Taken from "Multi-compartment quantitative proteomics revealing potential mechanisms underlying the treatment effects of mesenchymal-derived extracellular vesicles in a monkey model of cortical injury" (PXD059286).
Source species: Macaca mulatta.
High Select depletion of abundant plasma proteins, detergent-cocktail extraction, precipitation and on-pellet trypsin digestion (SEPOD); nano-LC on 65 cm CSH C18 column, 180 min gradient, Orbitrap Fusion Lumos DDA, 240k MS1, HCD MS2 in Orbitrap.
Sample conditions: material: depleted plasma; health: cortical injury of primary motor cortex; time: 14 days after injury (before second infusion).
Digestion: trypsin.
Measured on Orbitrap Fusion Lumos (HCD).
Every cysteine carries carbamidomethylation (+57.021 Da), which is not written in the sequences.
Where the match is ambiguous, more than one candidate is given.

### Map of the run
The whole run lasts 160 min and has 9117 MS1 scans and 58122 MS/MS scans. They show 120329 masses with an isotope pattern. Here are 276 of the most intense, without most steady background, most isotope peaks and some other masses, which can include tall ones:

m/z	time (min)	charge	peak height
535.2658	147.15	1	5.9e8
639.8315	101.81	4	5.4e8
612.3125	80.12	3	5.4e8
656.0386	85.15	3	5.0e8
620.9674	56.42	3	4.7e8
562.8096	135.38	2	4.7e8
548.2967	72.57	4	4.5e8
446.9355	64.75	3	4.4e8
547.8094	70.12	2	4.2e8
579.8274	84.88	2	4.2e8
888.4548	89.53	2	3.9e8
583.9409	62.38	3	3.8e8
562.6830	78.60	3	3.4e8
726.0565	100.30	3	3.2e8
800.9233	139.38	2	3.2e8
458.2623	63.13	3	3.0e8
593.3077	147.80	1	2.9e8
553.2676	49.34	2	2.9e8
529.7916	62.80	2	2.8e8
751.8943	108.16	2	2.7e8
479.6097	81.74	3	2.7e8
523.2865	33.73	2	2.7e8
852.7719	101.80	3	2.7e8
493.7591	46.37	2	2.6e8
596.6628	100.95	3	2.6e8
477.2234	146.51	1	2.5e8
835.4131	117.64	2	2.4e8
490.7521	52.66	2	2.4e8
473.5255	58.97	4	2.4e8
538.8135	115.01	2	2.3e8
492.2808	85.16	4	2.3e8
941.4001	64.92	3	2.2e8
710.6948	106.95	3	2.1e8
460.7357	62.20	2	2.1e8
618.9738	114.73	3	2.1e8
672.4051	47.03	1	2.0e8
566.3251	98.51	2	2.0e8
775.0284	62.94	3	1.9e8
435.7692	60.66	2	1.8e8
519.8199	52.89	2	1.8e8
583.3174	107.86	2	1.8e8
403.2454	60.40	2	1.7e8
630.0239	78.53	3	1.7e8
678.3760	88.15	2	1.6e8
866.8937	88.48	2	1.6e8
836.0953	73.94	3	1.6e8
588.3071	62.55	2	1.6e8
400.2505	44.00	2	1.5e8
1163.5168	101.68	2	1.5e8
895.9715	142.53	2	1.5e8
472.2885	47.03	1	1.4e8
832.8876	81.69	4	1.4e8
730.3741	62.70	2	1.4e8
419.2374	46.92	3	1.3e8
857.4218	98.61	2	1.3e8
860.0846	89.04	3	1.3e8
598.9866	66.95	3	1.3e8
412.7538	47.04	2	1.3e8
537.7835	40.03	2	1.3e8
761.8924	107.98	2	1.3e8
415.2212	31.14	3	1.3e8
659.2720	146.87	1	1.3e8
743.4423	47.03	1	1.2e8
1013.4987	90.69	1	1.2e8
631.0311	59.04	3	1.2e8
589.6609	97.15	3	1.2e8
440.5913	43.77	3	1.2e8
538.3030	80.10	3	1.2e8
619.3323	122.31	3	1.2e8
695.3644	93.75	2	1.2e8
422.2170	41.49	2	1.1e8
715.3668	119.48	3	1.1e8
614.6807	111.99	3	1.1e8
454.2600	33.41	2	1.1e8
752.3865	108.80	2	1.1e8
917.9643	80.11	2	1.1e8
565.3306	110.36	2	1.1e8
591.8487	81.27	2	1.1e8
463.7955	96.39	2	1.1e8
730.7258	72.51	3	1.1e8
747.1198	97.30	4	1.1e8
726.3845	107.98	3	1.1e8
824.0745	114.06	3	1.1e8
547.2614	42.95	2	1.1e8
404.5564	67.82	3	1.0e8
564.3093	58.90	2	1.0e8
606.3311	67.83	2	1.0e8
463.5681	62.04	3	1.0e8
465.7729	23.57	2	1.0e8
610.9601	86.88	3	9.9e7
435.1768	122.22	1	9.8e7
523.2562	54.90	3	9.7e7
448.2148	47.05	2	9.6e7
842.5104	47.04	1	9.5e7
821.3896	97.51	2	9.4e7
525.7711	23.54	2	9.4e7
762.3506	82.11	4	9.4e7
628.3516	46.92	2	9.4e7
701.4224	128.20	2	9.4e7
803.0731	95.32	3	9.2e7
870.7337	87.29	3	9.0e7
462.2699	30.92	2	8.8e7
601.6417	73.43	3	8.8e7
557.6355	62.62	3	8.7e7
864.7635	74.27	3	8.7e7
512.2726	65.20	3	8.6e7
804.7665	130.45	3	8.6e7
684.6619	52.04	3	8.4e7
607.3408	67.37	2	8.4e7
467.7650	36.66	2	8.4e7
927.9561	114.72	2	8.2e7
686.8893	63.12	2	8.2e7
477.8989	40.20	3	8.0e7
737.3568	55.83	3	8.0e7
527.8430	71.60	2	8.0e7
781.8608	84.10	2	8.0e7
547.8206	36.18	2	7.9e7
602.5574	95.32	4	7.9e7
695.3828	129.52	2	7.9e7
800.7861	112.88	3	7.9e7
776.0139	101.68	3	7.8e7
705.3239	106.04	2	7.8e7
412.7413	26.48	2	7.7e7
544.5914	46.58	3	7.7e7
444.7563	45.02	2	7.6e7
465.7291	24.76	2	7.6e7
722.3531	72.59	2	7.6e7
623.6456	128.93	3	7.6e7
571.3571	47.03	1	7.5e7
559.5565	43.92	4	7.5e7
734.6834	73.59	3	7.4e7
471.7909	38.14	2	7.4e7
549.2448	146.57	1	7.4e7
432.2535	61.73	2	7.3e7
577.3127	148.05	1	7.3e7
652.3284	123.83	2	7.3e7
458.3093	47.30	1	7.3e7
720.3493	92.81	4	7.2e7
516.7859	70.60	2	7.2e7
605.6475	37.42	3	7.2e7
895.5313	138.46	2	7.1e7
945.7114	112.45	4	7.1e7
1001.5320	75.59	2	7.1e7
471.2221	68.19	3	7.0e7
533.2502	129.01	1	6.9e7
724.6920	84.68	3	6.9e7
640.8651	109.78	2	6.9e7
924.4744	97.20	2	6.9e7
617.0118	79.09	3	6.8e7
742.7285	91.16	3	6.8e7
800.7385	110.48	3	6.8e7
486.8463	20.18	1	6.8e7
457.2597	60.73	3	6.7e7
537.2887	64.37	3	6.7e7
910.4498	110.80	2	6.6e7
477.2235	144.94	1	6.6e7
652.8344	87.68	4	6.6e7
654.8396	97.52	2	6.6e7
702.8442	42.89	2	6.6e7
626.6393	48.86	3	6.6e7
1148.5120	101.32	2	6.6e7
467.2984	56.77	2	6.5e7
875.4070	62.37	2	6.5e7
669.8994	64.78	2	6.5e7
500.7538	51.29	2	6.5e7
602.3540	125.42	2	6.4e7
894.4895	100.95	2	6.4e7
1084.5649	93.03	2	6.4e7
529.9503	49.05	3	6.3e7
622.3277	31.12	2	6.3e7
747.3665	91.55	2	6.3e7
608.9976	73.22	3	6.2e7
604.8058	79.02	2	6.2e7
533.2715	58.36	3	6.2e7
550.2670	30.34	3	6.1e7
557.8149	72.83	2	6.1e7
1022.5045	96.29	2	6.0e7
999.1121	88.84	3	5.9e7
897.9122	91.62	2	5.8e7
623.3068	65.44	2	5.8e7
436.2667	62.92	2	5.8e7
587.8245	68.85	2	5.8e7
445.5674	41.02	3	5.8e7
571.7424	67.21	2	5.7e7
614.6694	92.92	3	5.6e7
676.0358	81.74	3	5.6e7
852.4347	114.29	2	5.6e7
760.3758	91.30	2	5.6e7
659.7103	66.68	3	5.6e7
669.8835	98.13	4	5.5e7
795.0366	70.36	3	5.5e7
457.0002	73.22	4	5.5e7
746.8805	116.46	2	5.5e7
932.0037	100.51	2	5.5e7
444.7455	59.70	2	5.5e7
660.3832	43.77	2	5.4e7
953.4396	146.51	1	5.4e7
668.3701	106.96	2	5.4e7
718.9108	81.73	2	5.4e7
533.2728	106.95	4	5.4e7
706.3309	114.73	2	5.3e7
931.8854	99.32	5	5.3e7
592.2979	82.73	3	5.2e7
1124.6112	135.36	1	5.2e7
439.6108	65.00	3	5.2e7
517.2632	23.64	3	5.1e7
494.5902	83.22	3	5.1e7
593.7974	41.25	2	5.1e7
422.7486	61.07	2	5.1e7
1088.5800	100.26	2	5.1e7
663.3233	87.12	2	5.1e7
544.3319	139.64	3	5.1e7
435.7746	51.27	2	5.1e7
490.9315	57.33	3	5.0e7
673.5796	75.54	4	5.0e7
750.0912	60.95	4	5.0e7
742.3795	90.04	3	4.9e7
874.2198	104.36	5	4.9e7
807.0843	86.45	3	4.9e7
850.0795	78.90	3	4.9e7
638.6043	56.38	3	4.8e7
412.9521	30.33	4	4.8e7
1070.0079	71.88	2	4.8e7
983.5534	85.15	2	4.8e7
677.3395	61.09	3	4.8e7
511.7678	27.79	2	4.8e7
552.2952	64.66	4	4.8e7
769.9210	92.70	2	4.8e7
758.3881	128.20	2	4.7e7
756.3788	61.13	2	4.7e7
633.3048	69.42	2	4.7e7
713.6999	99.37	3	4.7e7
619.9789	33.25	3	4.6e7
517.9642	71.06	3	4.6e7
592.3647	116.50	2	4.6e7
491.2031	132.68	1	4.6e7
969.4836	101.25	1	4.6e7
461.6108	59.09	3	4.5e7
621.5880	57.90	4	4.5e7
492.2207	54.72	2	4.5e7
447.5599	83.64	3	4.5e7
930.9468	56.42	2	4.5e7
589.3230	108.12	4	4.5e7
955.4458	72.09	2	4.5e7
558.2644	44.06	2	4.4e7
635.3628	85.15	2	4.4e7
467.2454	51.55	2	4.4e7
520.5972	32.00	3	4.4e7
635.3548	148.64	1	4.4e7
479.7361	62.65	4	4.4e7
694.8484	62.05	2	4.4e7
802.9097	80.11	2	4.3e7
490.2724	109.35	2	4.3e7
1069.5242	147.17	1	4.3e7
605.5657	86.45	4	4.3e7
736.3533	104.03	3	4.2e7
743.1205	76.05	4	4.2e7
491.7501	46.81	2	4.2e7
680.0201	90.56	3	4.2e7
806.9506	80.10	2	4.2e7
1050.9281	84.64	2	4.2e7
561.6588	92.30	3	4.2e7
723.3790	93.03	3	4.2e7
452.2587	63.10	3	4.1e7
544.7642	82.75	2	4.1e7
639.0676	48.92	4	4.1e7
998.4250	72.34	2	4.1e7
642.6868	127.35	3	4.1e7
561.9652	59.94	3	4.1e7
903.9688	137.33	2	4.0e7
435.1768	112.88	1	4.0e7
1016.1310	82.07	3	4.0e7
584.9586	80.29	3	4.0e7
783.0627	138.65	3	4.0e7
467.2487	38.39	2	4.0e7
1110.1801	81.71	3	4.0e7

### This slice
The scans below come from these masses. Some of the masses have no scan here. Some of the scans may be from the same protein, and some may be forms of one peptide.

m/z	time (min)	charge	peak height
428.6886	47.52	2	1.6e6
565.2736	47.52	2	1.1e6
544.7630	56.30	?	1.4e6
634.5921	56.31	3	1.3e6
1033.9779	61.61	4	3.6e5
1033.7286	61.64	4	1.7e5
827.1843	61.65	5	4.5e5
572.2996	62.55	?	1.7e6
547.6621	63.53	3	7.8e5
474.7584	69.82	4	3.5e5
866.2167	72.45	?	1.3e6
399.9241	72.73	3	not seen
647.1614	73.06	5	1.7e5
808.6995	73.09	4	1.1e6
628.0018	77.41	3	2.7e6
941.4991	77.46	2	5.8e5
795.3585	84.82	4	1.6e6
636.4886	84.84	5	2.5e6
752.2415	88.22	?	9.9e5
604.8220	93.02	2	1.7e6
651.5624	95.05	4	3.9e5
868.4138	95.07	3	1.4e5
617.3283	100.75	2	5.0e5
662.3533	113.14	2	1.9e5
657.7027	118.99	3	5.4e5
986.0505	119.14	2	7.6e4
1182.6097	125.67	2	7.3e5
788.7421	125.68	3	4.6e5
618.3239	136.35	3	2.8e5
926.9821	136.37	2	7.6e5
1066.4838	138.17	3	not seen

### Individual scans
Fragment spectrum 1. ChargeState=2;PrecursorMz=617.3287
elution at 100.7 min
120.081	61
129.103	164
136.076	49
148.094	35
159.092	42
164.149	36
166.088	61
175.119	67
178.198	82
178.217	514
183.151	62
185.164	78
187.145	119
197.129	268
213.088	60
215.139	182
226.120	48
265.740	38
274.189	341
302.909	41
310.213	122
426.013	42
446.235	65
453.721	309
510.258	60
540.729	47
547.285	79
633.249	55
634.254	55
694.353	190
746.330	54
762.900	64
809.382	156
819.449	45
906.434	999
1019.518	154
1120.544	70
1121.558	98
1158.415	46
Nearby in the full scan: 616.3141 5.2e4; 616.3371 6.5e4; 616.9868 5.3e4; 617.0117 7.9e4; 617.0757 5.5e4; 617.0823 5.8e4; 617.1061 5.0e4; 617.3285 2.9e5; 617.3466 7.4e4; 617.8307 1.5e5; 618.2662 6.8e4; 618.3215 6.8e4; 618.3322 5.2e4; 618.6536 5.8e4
Matches:
#1 ITLPDFTGDVR (confident)
From: Lipopolysaccharide-binding protein (LBP, F6T094)
What each peak is:
120.081 → imm. F
175.119 → y1
187.145 → a2
197.129 → b2-18
213.088 → PD internal
215.139 → b2
274.189 → y2
310.213 → b3-18
446.235 → y4
453.721 → y8^2
510.258 → y9^2
547.285 → y5
633.249 → PDFTGD internal
694.353 → y6
809.382 → y7
906.434 → y8
1019.518 → y9

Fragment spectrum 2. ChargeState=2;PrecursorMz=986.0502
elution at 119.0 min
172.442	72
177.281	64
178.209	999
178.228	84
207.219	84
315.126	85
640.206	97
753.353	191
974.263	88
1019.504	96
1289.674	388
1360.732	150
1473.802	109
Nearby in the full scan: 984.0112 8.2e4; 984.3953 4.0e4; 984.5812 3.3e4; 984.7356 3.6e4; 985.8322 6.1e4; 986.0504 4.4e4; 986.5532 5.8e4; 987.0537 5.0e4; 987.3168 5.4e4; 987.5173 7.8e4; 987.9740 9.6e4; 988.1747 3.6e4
Matches:
#1 SPVTLLAPVINLPEEHNK (tentative)
From: Lipopolysaccharide-binding protein (LBP, F6T094), if the peptide is right
What each peak is:
753.353 → y6
1289.674 → y11
1360.732 → y12
1473.802 → y13

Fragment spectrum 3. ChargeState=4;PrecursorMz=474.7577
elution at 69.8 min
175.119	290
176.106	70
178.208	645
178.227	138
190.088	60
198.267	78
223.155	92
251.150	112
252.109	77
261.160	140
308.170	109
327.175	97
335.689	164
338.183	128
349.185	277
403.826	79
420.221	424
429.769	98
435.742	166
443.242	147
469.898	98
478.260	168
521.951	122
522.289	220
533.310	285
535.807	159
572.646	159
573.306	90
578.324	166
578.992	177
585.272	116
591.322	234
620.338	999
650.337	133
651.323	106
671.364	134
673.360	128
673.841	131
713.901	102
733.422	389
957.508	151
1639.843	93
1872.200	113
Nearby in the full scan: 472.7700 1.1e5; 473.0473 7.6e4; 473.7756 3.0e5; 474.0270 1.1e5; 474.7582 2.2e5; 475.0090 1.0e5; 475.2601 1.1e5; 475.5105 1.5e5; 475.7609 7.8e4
Matches:
#1 YGLHNIQISHLSIASSR (confident)
From: Cholesteryl ester transfer protein (CETP, F6WSG1)
What each peak is:
175.119 → y1
223.155 → LH-28 internal
251.150 → LH internal
252.109 → HN internal
308.170 → GLH internal
338.183 → ISH internal
349.185 → y3
420.221 → y4
435.742 → y8^2
533.310 → y5
535.807 → y10^2
573.306 → b10-18^2
578.324 → y16^3
585.272 → b5
591.322 → y11-17^2
620.338 → y6
673.360 → b12-18^2
673.841 → b12-17^2
733.422 → y7
957.508 → y9

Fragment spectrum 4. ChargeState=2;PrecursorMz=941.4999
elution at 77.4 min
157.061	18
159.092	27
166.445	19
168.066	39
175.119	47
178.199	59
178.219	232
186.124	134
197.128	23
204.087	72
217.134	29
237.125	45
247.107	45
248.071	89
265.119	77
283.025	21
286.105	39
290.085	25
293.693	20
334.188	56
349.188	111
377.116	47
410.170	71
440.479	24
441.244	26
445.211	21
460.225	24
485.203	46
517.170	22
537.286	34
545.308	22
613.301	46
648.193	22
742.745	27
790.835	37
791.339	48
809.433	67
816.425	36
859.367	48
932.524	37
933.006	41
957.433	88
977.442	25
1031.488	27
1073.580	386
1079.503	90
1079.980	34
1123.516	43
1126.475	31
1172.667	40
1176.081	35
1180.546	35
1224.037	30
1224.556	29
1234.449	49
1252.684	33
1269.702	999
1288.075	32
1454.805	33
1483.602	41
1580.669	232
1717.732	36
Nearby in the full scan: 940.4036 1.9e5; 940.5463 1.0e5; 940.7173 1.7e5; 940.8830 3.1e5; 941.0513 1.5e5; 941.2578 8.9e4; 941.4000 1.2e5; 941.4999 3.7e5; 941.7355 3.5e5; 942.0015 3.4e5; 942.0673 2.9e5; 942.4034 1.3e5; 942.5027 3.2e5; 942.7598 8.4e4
Matches:
#1 YTYGKPVPGLATVSLCR (fairly confident)
From: PZP alpha-2-macroglobulin like (LOC100430319, A0A1D5QF45)
What each peak is:
175.119 → y1
186.124 → GK internal
197.128 → PV internal
237.125 → a2
247.107 → b2-18
265.119 → b2
349.188 → YGK internal
410.170 → b3-18
460.225 → VSLC internal
485.203 → b4
537.286 → y10^2
613.301 → b5
809.433 → b7
1073.580 → y10
1172.667 → y11
1252.684 → y12-17
1269.702 → y12
1454.805 → y14

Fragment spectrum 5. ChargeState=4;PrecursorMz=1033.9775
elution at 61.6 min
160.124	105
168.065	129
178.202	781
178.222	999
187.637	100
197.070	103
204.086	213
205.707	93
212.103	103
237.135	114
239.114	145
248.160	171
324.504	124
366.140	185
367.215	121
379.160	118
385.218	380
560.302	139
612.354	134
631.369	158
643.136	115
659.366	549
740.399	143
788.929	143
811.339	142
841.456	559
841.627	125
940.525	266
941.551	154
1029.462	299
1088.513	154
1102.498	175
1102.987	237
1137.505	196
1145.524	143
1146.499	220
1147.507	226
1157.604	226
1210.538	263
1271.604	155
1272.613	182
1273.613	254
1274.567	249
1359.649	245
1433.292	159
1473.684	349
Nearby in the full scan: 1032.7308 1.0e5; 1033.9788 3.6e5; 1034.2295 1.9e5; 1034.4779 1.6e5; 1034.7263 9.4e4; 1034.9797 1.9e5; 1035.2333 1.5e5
Matches:
#1 KFFHVPNCDKHEVCEEFSQQLNSN(deam)GCVTQQVHTK (leaning)
#2 KFFHVPNCDKHEVCEEFSQQLNSNGCVTQQVHTK via the M+1 peak (doubtful)
From: PZP alpha-2-macroglobulin like (LOC100430319, A0A1D5QF45), if the peptide is right
What each peak is for the leading candidate:
212.103 → PN internal
237.135 → HV internal
239.114 → HT internal
248.160 → y2
367.215 → y3-18
385.218 → y3
560.302 → b4
612.354 → y5
659.366 → b5
740.399 → y6
841.456 → y7
940.525 → y8
1029.462 → precursor-18^4
1102.498 → b17^2
1137.505 → b18-17^2
1145.524 → b9
1272.613 → y11
1273.613 → b10
1359.649 → y12
1473.684 → y13

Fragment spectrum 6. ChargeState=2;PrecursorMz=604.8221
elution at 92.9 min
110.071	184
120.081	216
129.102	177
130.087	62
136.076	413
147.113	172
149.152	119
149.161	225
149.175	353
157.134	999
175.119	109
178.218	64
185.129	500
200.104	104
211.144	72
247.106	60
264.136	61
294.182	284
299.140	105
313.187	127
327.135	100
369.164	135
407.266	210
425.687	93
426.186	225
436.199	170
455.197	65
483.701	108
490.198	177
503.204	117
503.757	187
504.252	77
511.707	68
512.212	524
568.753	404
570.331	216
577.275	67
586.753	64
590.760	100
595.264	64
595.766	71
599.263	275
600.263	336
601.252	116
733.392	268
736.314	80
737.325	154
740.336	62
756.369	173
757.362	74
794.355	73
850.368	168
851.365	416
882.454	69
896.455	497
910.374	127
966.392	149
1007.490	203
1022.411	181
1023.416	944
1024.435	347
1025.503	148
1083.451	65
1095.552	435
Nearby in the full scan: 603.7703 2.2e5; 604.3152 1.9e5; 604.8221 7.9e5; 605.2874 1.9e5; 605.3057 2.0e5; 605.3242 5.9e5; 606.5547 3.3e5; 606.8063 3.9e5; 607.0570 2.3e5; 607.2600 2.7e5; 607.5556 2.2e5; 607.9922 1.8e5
Matches:
#1 IAQYYYIFK (confident)
From: Coagulation factor XIII B chain (F13B, F6XAB8)
What each peak is:
120.081 → imm. F
129.102 → y1-18
130.087 → y1-17
136.076 → imm. Y
147.113 → y1
157.134 → a2
185.129 → b2
294.182 → y2
313.187 → b3
407.266 → y3
490.198 → YYY internal
504.252 → y7-17^2
570.331 → y4
733.392 → y5
896.455 → y6
1007.490 → y7-17
1095.552 → y8

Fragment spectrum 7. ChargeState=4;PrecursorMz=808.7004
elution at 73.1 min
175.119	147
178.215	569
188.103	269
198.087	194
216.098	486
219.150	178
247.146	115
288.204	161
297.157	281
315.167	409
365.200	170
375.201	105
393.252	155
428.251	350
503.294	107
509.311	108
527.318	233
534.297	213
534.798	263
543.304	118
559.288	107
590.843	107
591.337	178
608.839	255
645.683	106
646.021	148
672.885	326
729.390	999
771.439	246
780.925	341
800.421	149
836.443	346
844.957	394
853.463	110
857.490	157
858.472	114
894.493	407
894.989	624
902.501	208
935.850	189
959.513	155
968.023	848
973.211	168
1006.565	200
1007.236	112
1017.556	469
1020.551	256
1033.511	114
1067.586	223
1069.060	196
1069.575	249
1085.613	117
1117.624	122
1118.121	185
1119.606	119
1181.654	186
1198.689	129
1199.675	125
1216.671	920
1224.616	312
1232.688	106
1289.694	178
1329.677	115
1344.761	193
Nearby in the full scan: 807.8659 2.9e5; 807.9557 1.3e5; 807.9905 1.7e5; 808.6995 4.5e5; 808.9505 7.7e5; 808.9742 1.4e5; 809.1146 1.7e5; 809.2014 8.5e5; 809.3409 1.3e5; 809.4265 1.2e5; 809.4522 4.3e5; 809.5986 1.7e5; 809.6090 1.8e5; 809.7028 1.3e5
Matches:
#1 NTVLVKNTQSLVFVQTDKPVYKPEQTVR (confident)
From: PZP alpha-2-macroglobulin like (LOC100430319, A0A1D5QF45)
What each peak is:
175.119 → y1
188.103 → a2
198.087 → b2-18
216.098 → b2
219.150 → VF-28 internal
247.146 → VF internal
297.157 → b3-18
315.167 → b3
365.200 → y6^2
375.201 → FVQ internal
428.251 → b4
503.294 → y4
509.311 → b5-18
527.318 → b5
534.297 → b10-18^2
534.798 → b10-18^2 iso1
543.304 → b10^2
590.843 → b11-18^2
591.337 → b11-17^2
608.839 → y10^2
645.683 → y16^3
646.021 → y16^3 iso1
672.885 → y11^2
729.390 → y6
780.925 → y13^2
836.443 → y14-17^2
844.957 → y14^2
857.490 → y7
894.493 → y15^2
894.989 → y15^2 iso1
902.501 → y23^3
959.513 → y16-17^2
968.023 → y16^2
973.211 → y25^3
1017.556 → y17^2
1020.551 → y8
1067.586 → b10-18
1085.613 → b10
1117.624 → y19^2
1118.121 → y19^2 iso1
1119.606 → y9
1181.654 → y20^2
1198.689 → b11
1216.671 → y10
1344.761 → y11

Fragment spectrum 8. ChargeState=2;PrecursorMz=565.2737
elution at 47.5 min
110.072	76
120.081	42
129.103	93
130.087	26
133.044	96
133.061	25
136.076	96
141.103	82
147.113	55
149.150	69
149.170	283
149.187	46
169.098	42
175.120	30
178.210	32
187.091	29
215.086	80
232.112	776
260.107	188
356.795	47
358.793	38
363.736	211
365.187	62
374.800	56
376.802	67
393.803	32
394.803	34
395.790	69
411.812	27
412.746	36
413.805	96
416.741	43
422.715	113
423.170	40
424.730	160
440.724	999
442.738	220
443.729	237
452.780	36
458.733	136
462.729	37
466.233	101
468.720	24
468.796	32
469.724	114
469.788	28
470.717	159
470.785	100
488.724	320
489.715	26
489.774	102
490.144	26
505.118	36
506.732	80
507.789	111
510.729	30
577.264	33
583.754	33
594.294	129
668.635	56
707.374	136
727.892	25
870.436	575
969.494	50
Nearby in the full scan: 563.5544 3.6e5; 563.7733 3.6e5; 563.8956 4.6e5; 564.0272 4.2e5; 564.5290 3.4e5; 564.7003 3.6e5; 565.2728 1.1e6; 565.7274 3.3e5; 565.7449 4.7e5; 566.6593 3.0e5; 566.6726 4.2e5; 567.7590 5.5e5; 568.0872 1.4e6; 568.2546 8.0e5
Matches:
#1 CVYLQTSMK (confident)
From: PZP alpha-2-macroglobulin like (LOC100430319, A0A1D5QF45)
What each peak is:
129.103 → y1-18
130.087 → y1-17
133.044 → a1
136.076 → imm. Y
147.113 → y1
232.112 → a2
260.107 → b2
365.187 → y3
423.170 → b3
466.233 → y4
577.264 → y5-17
594.294 → y5
707.374 → y6
870.436 → y7
969.494 → y8

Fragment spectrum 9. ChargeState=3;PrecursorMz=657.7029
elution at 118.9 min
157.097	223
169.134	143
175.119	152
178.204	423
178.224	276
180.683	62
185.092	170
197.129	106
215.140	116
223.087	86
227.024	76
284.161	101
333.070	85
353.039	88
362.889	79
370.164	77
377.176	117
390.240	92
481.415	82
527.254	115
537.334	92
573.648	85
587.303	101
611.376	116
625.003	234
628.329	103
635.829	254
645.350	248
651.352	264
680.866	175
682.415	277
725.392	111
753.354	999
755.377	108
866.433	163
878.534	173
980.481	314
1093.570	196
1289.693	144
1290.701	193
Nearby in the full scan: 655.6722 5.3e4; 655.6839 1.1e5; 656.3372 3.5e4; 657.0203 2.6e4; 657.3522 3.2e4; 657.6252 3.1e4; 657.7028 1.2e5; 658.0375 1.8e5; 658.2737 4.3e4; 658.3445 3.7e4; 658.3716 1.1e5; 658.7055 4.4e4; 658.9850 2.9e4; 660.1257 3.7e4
Matches:
#1 SPVTLLAPVINLPEEHNK (confident)
From: Lipopolysaccharide-binding protein (LBP, F6T094)
What each peak is:
157.097 → a2
169.134 → PV-28 internal
185.092 → b2
197.129 → PV internal
215.140 → TL internal
284.161 → b3
377.176 → y6^2
527.254 → y4
611.376 → b6
645.350 → y11^2
680.866 → y12^2
682.415 → b7
753.354 → y6
866.433 → y7
878.534 → b9
980.481 → y8
1093.570 → y9
1289.693 → y11
1290.701 → y11 iso1

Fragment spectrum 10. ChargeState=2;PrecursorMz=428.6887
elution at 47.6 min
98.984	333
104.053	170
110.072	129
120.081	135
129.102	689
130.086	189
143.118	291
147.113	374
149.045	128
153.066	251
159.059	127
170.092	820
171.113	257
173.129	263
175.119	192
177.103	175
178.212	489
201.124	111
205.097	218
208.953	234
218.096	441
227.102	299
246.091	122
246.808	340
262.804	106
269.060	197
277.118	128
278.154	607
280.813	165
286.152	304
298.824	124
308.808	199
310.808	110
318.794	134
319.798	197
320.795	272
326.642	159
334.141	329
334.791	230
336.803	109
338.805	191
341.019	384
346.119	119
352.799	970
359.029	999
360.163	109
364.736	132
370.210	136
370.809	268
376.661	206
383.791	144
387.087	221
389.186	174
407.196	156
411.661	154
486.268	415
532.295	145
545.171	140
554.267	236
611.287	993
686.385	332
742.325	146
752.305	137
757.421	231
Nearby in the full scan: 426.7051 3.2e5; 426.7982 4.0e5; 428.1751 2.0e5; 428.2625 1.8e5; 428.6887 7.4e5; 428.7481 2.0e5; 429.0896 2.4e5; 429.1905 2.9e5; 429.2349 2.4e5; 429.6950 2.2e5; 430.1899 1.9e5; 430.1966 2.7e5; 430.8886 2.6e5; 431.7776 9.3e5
Matches:
#1 NMGFEMK (confident)
From: PZP alpha-2-macroglobulin like (LOC100430319, A0A1D5QF45)
What each peak is:
104.053 → imm. M
120.081 → imm. F
129.102 → y1-18
130.086 → y1-17
147.113 → y1
218.096 → a2
246.091 → b2
278.154 → y2
334.141 → GFE internal
389.186 → y3-18
407.196 → y3
554.267 → y4
611.287 → y5
742.325 → y6

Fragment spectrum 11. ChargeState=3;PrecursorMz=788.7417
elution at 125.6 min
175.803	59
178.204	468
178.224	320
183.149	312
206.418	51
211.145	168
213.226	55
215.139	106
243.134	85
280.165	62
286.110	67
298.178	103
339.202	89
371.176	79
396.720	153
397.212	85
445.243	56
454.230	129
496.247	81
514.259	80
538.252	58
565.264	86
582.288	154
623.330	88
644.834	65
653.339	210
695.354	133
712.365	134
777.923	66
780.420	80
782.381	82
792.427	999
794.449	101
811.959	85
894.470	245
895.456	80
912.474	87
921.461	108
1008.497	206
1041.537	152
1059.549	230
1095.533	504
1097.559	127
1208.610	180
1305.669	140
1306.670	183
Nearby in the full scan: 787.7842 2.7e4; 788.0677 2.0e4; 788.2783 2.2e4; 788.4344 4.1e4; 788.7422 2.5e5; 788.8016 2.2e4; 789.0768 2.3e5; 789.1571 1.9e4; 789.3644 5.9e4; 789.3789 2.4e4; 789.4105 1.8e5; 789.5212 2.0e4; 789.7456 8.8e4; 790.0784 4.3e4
Matches:
#1 LEGGLNQLSFPLSSEPIQGSYK (confident)
From: PZP alpha-2-macroglobulin like (LOC100430319, A0A1D5QF45)
What each peak is:
183.149 → PL-28 internal
211.145 → PL internal
215.139 → a2
243.134 → b2
280.165 → PLS-18 internal
298.178 → PLS internal
339.202 → PIQ internal
396.720 → y7^2
397.212 → y3
445.243 → LSFP internal
454.230 → y4
565.264 → y5-17
582.288 → y5
653.339 → y12^2
712.365 → b7
792.427 → y7
894.470 → b9-18
895.456 → b9-17
912.474 → b9
921.461 → y8
1008.497 → y9
1041.537 → b10-18
1059.549 → b10
1095.533 → y10
1208.610 → y11
1305.669 → y12
1306.670 → y12 iso1

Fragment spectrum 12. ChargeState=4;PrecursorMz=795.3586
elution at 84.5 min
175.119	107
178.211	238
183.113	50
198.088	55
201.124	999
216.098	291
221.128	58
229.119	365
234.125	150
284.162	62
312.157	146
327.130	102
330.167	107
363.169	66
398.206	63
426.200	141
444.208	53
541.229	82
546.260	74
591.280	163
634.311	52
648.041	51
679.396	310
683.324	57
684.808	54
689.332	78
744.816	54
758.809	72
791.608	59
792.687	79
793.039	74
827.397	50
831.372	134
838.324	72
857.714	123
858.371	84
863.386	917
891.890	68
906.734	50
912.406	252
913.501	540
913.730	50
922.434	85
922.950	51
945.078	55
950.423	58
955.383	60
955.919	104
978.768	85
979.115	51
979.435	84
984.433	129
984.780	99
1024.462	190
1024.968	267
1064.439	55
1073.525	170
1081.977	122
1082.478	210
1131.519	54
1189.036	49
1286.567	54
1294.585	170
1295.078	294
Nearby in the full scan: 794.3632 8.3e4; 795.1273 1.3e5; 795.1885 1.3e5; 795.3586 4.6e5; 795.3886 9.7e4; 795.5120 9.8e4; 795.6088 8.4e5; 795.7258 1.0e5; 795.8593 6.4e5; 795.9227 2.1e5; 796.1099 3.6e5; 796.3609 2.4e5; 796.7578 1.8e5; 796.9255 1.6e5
Matches:
#1 DLTNFPDNVDHQEEEQGHCPHPFFIR (confident)
From: PZP alpha-2-macroglobulin like (LOC100430319, A0A1D5QF45)
What each peak is:
175.119 → y1
198.088 → TN-18 internal
201.124 → a2
216.098 → TN internal
229.119 → b2
312.157 → b3-18
327.130 → PDN internal
330.167 → b3
363.169 → TNF internal
426.200 → b4-18
444.208 → b4
541.229 → PDNVD internal
591.280 → b5
634.311 → y10^2
679.396 → y5
683.324 → y16^3
792.687 → y19^3
827.397 → y13^2
863.386 → y21^3
891.890 → y14^2
912.406 → y22^3
913.501 → y7
950.423 → y23^3
955.919 → y15^2
1024.462 → y16^2
1024.968 → y16^2 iso1
1073.525 → y8
1081.977 → y17^2
1082.478 → y17^2 iso1
1131.519 → y18^2
1294.585 → y21^2
1295.078 → y21^2 iso1

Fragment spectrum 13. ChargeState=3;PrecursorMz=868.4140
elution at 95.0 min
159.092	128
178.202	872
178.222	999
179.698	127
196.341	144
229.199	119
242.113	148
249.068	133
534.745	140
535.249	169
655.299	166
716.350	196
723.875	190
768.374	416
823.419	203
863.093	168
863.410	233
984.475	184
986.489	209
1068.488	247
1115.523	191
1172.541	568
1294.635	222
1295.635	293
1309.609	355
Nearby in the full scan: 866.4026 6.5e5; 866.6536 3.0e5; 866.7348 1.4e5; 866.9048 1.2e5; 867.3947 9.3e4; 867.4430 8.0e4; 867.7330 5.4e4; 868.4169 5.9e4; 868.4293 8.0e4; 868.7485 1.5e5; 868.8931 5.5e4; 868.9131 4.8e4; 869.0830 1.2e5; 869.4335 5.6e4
Matches:
#1 WDFDNRPHILHGEYVEFICR (fairly confident)
From: Coagulation factor XIII B chain (F13B, F6XAB8)
What each peak is:
159.092 → imm. W
534.745 → b8^2
535.249 → b8^2 iso1
655.299 → y10^2
716.350 → b11^2
768.374 → y12^2
823.419 → y6
986.489 → y7
1115.523 → y8
1172.541 → y9
1294.635 → b10
1295.635 → b10 iso1
1309.609 → y10

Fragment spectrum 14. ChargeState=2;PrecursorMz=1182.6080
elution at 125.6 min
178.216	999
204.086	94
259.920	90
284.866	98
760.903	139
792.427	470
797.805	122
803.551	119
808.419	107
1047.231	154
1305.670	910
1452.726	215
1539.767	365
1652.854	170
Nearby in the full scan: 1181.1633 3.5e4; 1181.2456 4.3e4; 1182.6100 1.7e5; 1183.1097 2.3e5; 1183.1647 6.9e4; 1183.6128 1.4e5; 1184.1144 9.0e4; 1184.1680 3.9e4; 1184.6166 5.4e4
Matches:
#1 LEGGLNQLSFPLSSEPIQGSYK (tentative)
From: PZP alpha-2-macroglobulin like (LOC100430319, A0A1D5QF45), if the peptide is right
What each peak is:
792.427 → y7
808.419 → b8-17
1305.670 → y12
1452.726 → y13
1539.767 → y14
1652.854 → y15

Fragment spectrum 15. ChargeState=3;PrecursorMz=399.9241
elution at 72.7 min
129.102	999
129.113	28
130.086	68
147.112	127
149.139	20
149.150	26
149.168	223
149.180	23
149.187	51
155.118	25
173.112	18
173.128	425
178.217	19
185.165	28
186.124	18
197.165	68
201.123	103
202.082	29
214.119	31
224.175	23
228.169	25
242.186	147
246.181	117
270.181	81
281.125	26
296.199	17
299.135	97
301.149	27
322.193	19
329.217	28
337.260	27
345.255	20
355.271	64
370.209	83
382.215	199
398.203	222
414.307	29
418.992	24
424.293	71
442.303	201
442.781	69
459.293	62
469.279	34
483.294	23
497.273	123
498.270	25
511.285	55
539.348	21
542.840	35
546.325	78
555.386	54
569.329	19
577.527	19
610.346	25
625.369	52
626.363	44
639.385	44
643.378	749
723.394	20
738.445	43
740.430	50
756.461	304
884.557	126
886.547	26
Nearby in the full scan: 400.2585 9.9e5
Matches:
#1 LSLKLPSNVVK (confident)
From: PZP alpha-2-macroglobulin like (LOC100430319, A0A1D5QF45)
What each peak is:
129.102 → y1-18
130.086 → y1-17
147.112 → y1
173.128 → y3^2
186.124 → NV-28 internal
201.123 → b2
202.082 → SN internal
214.119 → NV internal
228.169 → y2-18
242.186 → LK internal
246.181 → y2
281.125 → PSN-18 internal
296.199 → b3-18
299.135 → PSN internal
301.149 → SNV internal
322.193 → y6^2
329.217 → SLK internal
355.271 → LKL internal
398.203 → PSNV internal
414.307 → a4
424.293 → b4-18
442.303 → b4
442.781 → y8^2
459.293 → y4
497.273 → PSNVV internal
542.840 → y10^2
546.325 → y5
555.386 → b5
625.369 → y6-18
643.378 → y6
738.445 → y7-18
756.461 → y7
884.557 → y8

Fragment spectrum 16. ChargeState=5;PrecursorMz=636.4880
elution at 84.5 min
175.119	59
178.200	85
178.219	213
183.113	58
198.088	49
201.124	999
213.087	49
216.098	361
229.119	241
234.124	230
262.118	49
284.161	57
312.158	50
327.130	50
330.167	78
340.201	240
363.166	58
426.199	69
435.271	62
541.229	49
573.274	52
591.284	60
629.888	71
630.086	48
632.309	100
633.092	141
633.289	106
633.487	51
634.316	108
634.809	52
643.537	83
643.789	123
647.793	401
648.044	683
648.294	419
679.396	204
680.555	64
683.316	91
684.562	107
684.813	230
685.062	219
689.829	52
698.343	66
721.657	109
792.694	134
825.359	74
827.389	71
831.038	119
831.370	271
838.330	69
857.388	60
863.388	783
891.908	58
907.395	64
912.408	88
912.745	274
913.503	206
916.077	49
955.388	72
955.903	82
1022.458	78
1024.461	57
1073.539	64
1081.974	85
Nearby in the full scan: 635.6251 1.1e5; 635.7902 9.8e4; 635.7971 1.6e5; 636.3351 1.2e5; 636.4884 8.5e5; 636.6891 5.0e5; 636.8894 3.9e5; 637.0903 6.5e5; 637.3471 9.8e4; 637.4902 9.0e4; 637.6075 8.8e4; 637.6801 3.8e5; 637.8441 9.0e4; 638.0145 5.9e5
The same neutral mass as scan 12, in a different charge state and at about the same time. Recurring here: that scan's y13^2, y14^2, y16^2, y16^3, y17^2, y19^3, y21^3 and y22^3.
Matches:
#1 DLTNFPDNVDHQEEEQGHCPHPFFIR (confident)
From: PZP alpha-2-macroglobulin like (LOC100430319, A0A1D5QF45)
What each peak is:
175.119 → y1
198.088 → TN-18 internal
201.124 → a2
213.087 → PD internal
216.098 → TN internal
229.119 → b2
234.124 → NF-28 internal
262.118 → NF internal
312.158 → b3-18
327.130 → PDN internal
330.167 → b3
340.201 → y5^2
363.166 → TNF internal
426.199 → b4-18
435.271 → y3
541.229 → PDNVD internal
573.274 → b5-18
591.284 → b5
633.092 → precursor-17^5
633.289 → precursor-17^5 iso1
633.487 → precursor-17^5 iso2
634.316 → y10^2
679.396 → y5
683.316 → y16^3
689.829 → y11-17^2
698.343 → y11^2
721.657 → y17^3
792.694 → y19^3
827.389 → y13^2
831.038 → y20^3
831.370 → y20^3 iso1
863.388 → y21^3
891.908 → y14^2
912.408 → y22^3
912.745 → y22^3 iso1
913.503 → y7
1024.461 → y16^2
1073.539 → y8
1081.974 → y17^2

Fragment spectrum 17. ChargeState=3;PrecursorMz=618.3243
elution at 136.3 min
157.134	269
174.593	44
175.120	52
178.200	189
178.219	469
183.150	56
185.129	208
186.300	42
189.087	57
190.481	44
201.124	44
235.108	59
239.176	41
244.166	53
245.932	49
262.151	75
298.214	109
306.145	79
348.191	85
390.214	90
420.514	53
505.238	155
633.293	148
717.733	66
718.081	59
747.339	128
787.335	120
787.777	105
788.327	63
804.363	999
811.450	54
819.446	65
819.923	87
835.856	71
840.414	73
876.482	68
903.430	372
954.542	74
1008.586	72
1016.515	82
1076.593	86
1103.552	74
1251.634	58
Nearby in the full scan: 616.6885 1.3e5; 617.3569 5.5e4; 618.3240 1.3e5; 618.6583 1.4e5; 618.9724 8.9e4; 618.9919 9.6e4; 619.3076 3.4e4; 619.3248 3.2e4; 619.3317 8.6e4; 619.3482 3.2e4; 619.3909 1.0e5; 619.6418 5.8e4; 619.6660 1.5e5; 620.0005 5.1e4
Matches:
#1 ALLAYAFSLVGNQDQSR (confident)
From: PZP alpha-2-macroglobulin like (LOC100430319, A0A1D5QF45)
What each peak is:
157.134 → a2
175.120 → y1
185.129 → b2
201.124 → SL internal
235.108 → AY internal
262.151 → y2
298.214 → b3
306.145 → AYA internal
348.191 → LAY internal
390.214 → y3
505.238 → y4
633.293 → y5
747.339 → y6
787.335 → y7-17
804.363 → y7
819.446 → b8-18
903.430 → y8
1016.515 → y9
1103.552 → y10

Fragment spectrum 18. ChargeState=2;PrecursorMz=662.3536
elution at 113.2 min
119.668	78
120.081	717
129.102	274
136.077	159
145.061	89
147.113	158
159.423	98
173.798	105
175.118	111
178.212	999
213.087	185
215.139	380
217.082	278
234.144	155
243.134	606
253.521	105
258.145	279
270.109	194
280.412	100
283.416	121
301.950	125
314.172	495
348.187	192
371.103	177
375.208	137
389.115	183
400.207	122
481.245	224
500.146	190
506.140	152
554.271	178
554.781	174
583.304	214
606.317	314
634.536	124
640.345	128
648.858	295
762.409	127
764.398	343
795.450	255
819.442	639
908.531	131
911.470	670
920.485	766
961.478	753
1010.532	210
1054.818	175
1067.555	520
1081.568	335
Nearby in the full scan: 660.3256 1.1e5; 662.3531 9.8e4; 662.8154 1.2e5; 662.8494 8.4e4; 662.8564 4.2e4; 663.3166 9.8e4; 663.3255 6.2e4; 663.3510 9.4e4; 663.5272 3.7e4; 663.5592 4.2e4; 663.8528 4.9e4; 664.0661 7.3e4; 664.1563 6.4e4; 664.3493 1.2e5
Matches:
#1 LEAVFTALMNSK (confident)
From: Cholesteryl ester transfer protein (CETP, F6WSG1)
What each peak is:
120.081 → imm. F
129.102 → y1-18
147.113 → y1
215.139 → a2
234.144 → y2
243.134 → b2
314.172 → b3
348.187 → y3
764.398 → y7
911.470 → y8
1010.532 → y9
1081.568 → y10

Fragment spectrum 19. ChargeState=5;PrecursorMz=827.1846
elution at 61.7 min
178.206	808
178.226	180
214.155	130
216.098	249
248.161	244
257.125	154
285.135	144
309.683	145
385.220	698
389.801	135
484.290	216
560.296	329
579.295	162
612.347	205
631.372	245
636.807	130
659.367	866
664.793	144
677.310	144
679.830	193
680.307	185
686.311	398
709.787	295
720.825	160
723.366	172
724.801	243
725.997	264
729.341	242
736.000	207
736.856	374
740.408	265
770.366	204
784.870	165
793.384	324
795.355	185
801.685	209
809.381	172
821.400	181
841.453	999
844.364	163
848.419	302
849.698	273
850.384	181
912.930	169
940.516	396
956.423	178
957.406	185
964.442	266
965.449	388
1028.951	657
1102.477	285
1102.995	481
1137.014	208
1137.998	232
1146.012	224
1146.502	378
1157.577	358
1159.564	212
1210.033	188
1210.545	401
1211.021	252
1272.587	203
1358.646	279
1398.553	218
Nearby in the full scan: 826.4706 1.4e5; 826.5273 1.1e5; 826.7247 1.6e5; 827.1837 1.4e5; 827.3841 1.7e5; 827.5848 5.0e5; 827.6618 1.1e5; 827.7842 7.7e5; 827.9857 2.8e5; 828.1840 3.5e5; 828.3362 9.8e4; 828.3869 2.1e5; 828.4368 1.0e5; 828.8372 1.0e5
Matches:
#1 KFFHVPNCDKHEVCEEFSQQLNSNGCVTQQVHTK (confident)
From: PZP alpha-2-macroglobulin like (LOC100430319, A0A1D5QF45)
What each peak is:
216.098 → SQ internal
248.161 → y2
257.125 → QQ internal
285.135 → FH internal
385.220 → y3
484.290 → y4
560.296 → b4
579.295 → y10^2
612.347 → y5
631.372 → a5
659.367 → b5
679.830 → y12^2
686.311 → b16^3
723.366 → y6-17
736.856 → y13^2
740.408 → y6
770.366 → b12^2
784.870 → y14-17^2
793.384 → y14^2
841.453 → y7
848.419 → y15-18^2
849.698 → b20^3
912.930 → y16-17^2
940.516 → y8
964.442 → b15^2
1028.951 → b16^2
1102.477 → b17^2
1137.014 → b18-18^2
1146.012 → b18^2
1157.577 → y10
1210.033 → b19^2
1210.545 → b19^2 iso1
1358.646 → y12

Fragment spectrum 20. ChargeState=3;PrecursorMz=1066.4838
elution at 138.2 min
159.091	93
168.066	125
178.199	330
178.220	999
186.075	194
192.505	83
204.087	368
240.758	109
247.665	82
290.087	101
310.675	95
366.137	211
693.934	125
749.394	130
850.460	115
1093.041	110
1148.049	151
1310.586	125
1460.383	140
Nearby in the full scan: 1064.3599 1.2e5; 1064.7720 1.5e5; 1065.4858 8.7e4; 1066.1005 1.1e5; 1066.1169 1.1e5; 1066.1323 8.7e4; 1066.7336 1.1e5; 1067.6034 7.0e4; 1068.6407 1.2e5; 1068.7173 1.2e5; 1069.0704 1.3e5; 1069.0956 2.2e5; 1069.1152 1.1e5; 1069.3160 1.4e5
Matches: no peptide assigned

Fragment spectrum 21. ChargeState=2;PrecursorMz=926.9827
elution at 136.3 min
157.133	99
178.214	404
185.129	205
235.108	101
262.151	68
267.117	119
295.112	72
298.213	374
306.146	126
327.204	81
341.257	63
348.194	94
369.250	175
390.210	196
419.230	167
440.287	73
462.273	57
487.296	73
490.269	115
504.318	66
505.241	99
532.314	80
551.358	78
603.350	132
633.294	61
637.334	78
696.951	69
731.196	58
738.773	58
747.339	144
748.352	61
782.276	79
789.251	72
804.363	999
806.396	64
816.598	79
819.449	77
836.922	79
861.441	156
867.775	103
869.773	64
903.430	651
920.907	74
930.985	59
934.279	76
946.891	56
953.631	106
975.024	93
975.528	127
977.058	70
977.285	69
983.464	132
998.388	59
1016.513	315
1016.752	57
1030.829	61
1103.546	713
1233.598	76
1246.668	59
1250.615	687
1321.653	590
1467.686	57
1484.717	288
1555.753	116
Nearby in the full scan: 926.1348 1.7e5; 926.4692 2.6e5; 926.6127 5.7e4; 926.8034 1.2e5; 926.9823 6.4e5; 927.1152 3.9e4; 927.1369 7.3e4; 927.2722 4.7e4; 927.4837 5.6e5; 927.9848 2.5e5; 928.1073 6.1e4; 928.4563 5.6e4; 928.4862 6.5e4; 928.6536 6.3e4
Same neutral mass as scan 17, in a different charge state and at about the same time. Recurring here: that scan's y3, y4, y5, y6, y7, y8, y9 and y10.
Matches:
#1 ALLAYAFSLVGNQDQSR (confident)
From: PZP alpha-2-macroglobulin like (LOC100430319, A0A1D5QF45)
What each peak is:
157.133 → a2
185.129 → b2
235.108 → AY internal
262.151 → y2
298.213 → b3
306.146 → AYA internal
341.257 → a4
348.194 → LAY internal
369.250 → b4
390.210 → y3
419.230 → LAYA internal
504.318 → a5
505.241 → y4
532.314 → b5
603.350 → b6
633.294 → y5
747.339 → y6
804.363 → y7
819.449 → b8-18
903.430 → y8
1016.513 → y9
1103.546 → y10
1233.598 → y11-17
1250.615 → y11
1321.653 → y12
1467.686 → y13-17
1484.717 → y13
1555.753 → y14

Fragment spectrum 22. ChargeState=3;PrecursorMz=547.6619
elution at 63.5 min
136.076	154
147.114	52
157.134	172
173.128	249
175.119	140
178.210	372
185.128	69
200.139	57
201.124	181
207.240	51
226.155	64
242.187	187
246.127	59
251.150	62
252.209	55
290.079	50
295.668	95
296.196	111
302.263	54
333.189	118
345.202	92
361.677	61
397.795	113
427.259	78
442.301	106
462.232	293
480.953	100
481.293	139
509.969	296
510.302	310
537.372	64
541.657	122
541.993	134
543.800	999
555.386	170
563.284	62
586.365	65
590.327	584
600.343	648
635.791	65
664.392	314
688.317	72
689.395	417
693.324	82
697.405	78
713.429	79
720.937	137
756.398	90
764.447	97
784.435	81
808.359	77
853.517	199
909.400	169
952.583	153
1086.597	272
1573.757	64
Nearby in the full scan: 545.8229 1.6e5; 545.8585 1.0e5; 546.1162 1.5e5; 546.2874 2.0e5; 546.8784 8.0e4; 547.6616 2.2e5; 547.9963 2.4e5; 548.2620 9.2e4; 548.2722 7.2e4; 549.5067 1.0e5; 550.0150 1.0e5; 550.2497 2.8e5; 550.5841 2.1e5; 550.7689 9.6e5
Against scan 15, this peptide measures about 443.21 Da heavier. Recurring here: that scan's b2, b4 and b5. Shifted by that mass, divided by the ion's charge: that scan's y1 to 590.327 (y5 here), y2 to 689.395 (y6 here), y6 to 1086.597 (y10 here), y6^2 to 543.800 (y10^2 here), y8^2 to 664.392 (y12^2 here).
Matches:
#1 LSLKLPSNVVKESAR (confident)
From: PZP alpha-2-macroglobulin like (LOC100430319, A0A1D5QF45)
What each peak is:
173.128 → a2
175.119 → y1
201.124 → b2
242.187 → LK internal
295.668 → y5^2
296.196 → b3-18
333.189 → y3
345.202 → y6^2
427.259 → b8^2
442.301 → b4
462.232 → y4
509.969 → y14^3
510.302 → y14^3 iso1
537.372 → b5-18
541.657 → precursor-18^3
541.993 → precursor-17^3
543.800 → y10^2
555.386 → b5
590.327 → y5
600.343 → y11^2
664.392 → y12^2
689.395 → y6
720.937 → y13^2
764.447 → y14^2
853.517 → b8
952.583 → b9
1086.597 → y10

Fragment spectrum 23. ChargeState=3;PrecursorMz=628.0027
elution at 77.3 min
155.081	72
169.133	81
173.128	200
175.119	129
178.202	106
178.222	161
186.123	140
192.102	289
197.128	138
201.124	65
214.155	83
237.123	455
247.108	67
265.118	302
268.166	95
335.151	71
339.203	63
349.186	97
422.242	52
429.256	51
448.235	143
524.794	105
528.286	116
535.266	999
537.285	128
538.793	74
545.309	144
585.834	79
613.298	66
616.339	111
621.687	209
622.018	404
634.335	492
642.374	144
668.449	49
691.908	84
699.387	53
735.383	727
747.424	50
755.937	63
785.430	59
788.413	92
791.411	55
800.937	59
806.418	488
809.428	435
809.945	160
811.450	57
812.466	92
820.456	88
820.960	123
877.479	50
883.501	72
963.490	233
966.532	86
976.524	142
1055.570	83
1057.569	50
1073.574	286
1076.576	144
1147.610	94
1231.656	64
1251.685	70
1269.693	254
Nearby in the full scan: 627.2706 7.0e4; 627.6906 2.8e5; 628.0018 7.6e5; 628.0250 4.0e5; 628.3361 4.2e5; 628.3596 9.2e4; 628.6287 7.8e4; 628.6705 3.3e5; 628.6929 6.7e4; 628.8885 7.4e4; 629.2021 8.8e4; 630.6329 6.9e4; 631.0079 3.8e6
Same neutral mass as scan 4, at another charge and at about the same time. Recurring here: that scan's b2, b5, b7, y1, y10, y10^2 and y12.
Matches:
#1 YTYGKPVPGLATVSLCR (confident)
From: PZP alpha-2-macroglobulin like (LOC100430319, A0A1D5QF45)
What each peak is:
155.081 → PG internal
169.133 → PV-28 internal
173.128 → TV-28 internal
175.119 → y1
186.123 → GK internal
197.128 → PV internal
201.124 → TV internal
237.123 → a2
247.108 → b2-18
265.118 → b2
268.166 → PGL internal
335.151 → y2
339.203 → PGLA internal
349.186 → YGK internal
448.235 → y3
528.286 → y10-18^2
535.266 → y4
537.285 → y10^2
538.793 → b10^2
613.298 → b5
634.335 → y5
735.383 → y6
788.413 → y7-18
791.411 → b7-18
800.937 → y15-17^2
806.418 → y7
809.428 → b7
963.490 → b9
976.524 → y9
1055.570 → y10-18
1073.574 → y10
1076.576 → b10
1147.610 → b11
1251.685 → y12-18
1269.693 → y12

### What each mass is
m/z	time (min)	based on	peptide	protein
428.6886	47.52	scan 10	NMGFEMK	PZP alpha-2-macroglobulin like (A0A1D5QF45)
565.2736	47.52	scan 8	CVYLQTSMK	PZP alpha-2-macroglobulin like (A0A1D5QF45)
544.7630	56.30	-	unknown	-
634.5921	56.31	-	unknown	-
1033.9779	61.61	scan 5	KFFHVPNCDKHEVCEEFSQQLNSN(deam)GCVTQQVHTK (uncertain)	PZP alpha-2-macroglobulin like (A0A1D5QF45), if the peptide is right
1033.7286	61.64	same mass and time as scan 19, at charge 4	KFFHVPNCDKHEVCEEFSQQLNSNGCVTQQVHTK	PZP alpha-2-macroglobulin like (A0A1D5QF45)
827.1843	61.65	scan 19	KFFHVPNCDKHEVCEEFSQQLNSNGCVTQQVHTK	PZP alpha-2-macroglobulin like (A0A1D5QF45)
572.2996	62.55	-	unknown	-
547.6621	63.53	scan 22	LSLKLPSNVVKESAR	PZP alpha-2-macroglobulin like (A0A1D5QF45)
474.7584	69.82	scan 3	YGLHNIQISHLSIASSR	CETP
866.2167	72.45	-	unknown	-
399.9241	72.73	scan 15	LSLKLPSNVVK	PZP alpha-2-macroglobulin like (A0A1D5QF45)
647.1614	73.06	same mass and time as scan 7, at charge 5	NTVLVKNTQSLVFVQTDKPVYKPEQTVR	PZP alpha-2-macroglobulin like (A0A1D5QF45)
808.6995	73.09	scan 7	NTVLVKNTQSLVFVQTDKPVYKPEQTVR	PZP alpha-2-macroglobulin like (A0A1D5QF45)
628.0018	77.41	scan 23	YTYGKPVPGLATVSLCR	PZP alpha-2-macroglobulin like (A0A1D5QF45)
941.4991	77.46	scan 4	YTYGKPVPGLATVSLCR	PZP alpha-2-macroglobulin like (A0A1D5QF45)
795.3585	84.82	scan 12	DLTNFPDNVDHQEEEQGHCPHPFFIR	PZP alpha-2-macroglobulin like (A0A1D5QF45)
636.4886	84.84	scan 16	DLTNFPDNVDHQEEEQGHCPHPFFIR	PZP alpha-2-macroglobulin like (A0A1D5QF45)
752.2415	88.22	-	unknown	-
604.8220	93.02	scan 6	IAQYYYIFK	F13B
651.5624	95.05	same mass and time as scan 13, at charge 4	WDFDNRPHILHGEYVEFICR	F13B
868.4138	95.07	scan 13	WDFDNRPHILHGEYVEFICR	F13B
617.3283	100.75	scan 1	ITLPDFTGDVR	LBP
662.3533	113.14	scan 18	LEAVFTALMNSK	CETP
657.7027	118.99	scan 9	SPVTLLAPVINLPEEHNK	LBP
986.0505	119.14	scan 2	SPVTLLAPVINLPEEHNK (uncertain)	LBP, if the peptide is right
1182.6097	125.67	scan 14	LEGGLNQLSFPLSSEPIQGSYK (uncertain)	PZP alpha-2-macroglobulin like (A0A1D5QF45), if the peptide is right
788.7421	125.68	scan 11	LEGGLNQLSFPLSSEPIQGSYK	PZP alpha-2-macroglobulin like (A0A1D5QF45)
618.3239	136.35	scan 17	ALLAYAFSLVGNQDQSR	PZP alpha-2-macroglobulin like (A0A1D5QF45)
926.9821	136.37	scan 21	ALLAYAFSLVGNQDQSR	PZP alpha-2-macroglobulin like (A0A1D5QF45)
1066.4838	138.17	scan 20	unknown	-

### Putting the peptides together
- Scans 1 and 9: 2 peptides of Lipopolysaccharide-binding protein (LBP, F6T094). These scans cover residues 57-67 and 258-275 of its 481 residues. Scan 2 may belong here too.
- Scans 3 and 18: 2 peptides of Cholesteryl ester transfer protein (CETP, F6WSG1). These scans cover residues 81-97 and 449-460 of its 500 residues.
- Scans 4, 7, 8, 10, 11, 12, 15, 16, 17, 19, 21, 22 and 23: 10 peptides of PZP alpha-2-macroglobulin like (LOC100430319, A0A1D5QF45). These scans cover residues 117-144, 182-203, 253-303, 309-315, 622-647, 938-952, 1155-1171 and 1328-1336 of its 1483 residues. Scans 5 and 14 may belong here too.
- Scans 6 and 13: 2 peptides of Coagulation factor XIII B chain (F13B, F6XAB8). These scans cover residues 35-43 and 598-617 of its 661 residues.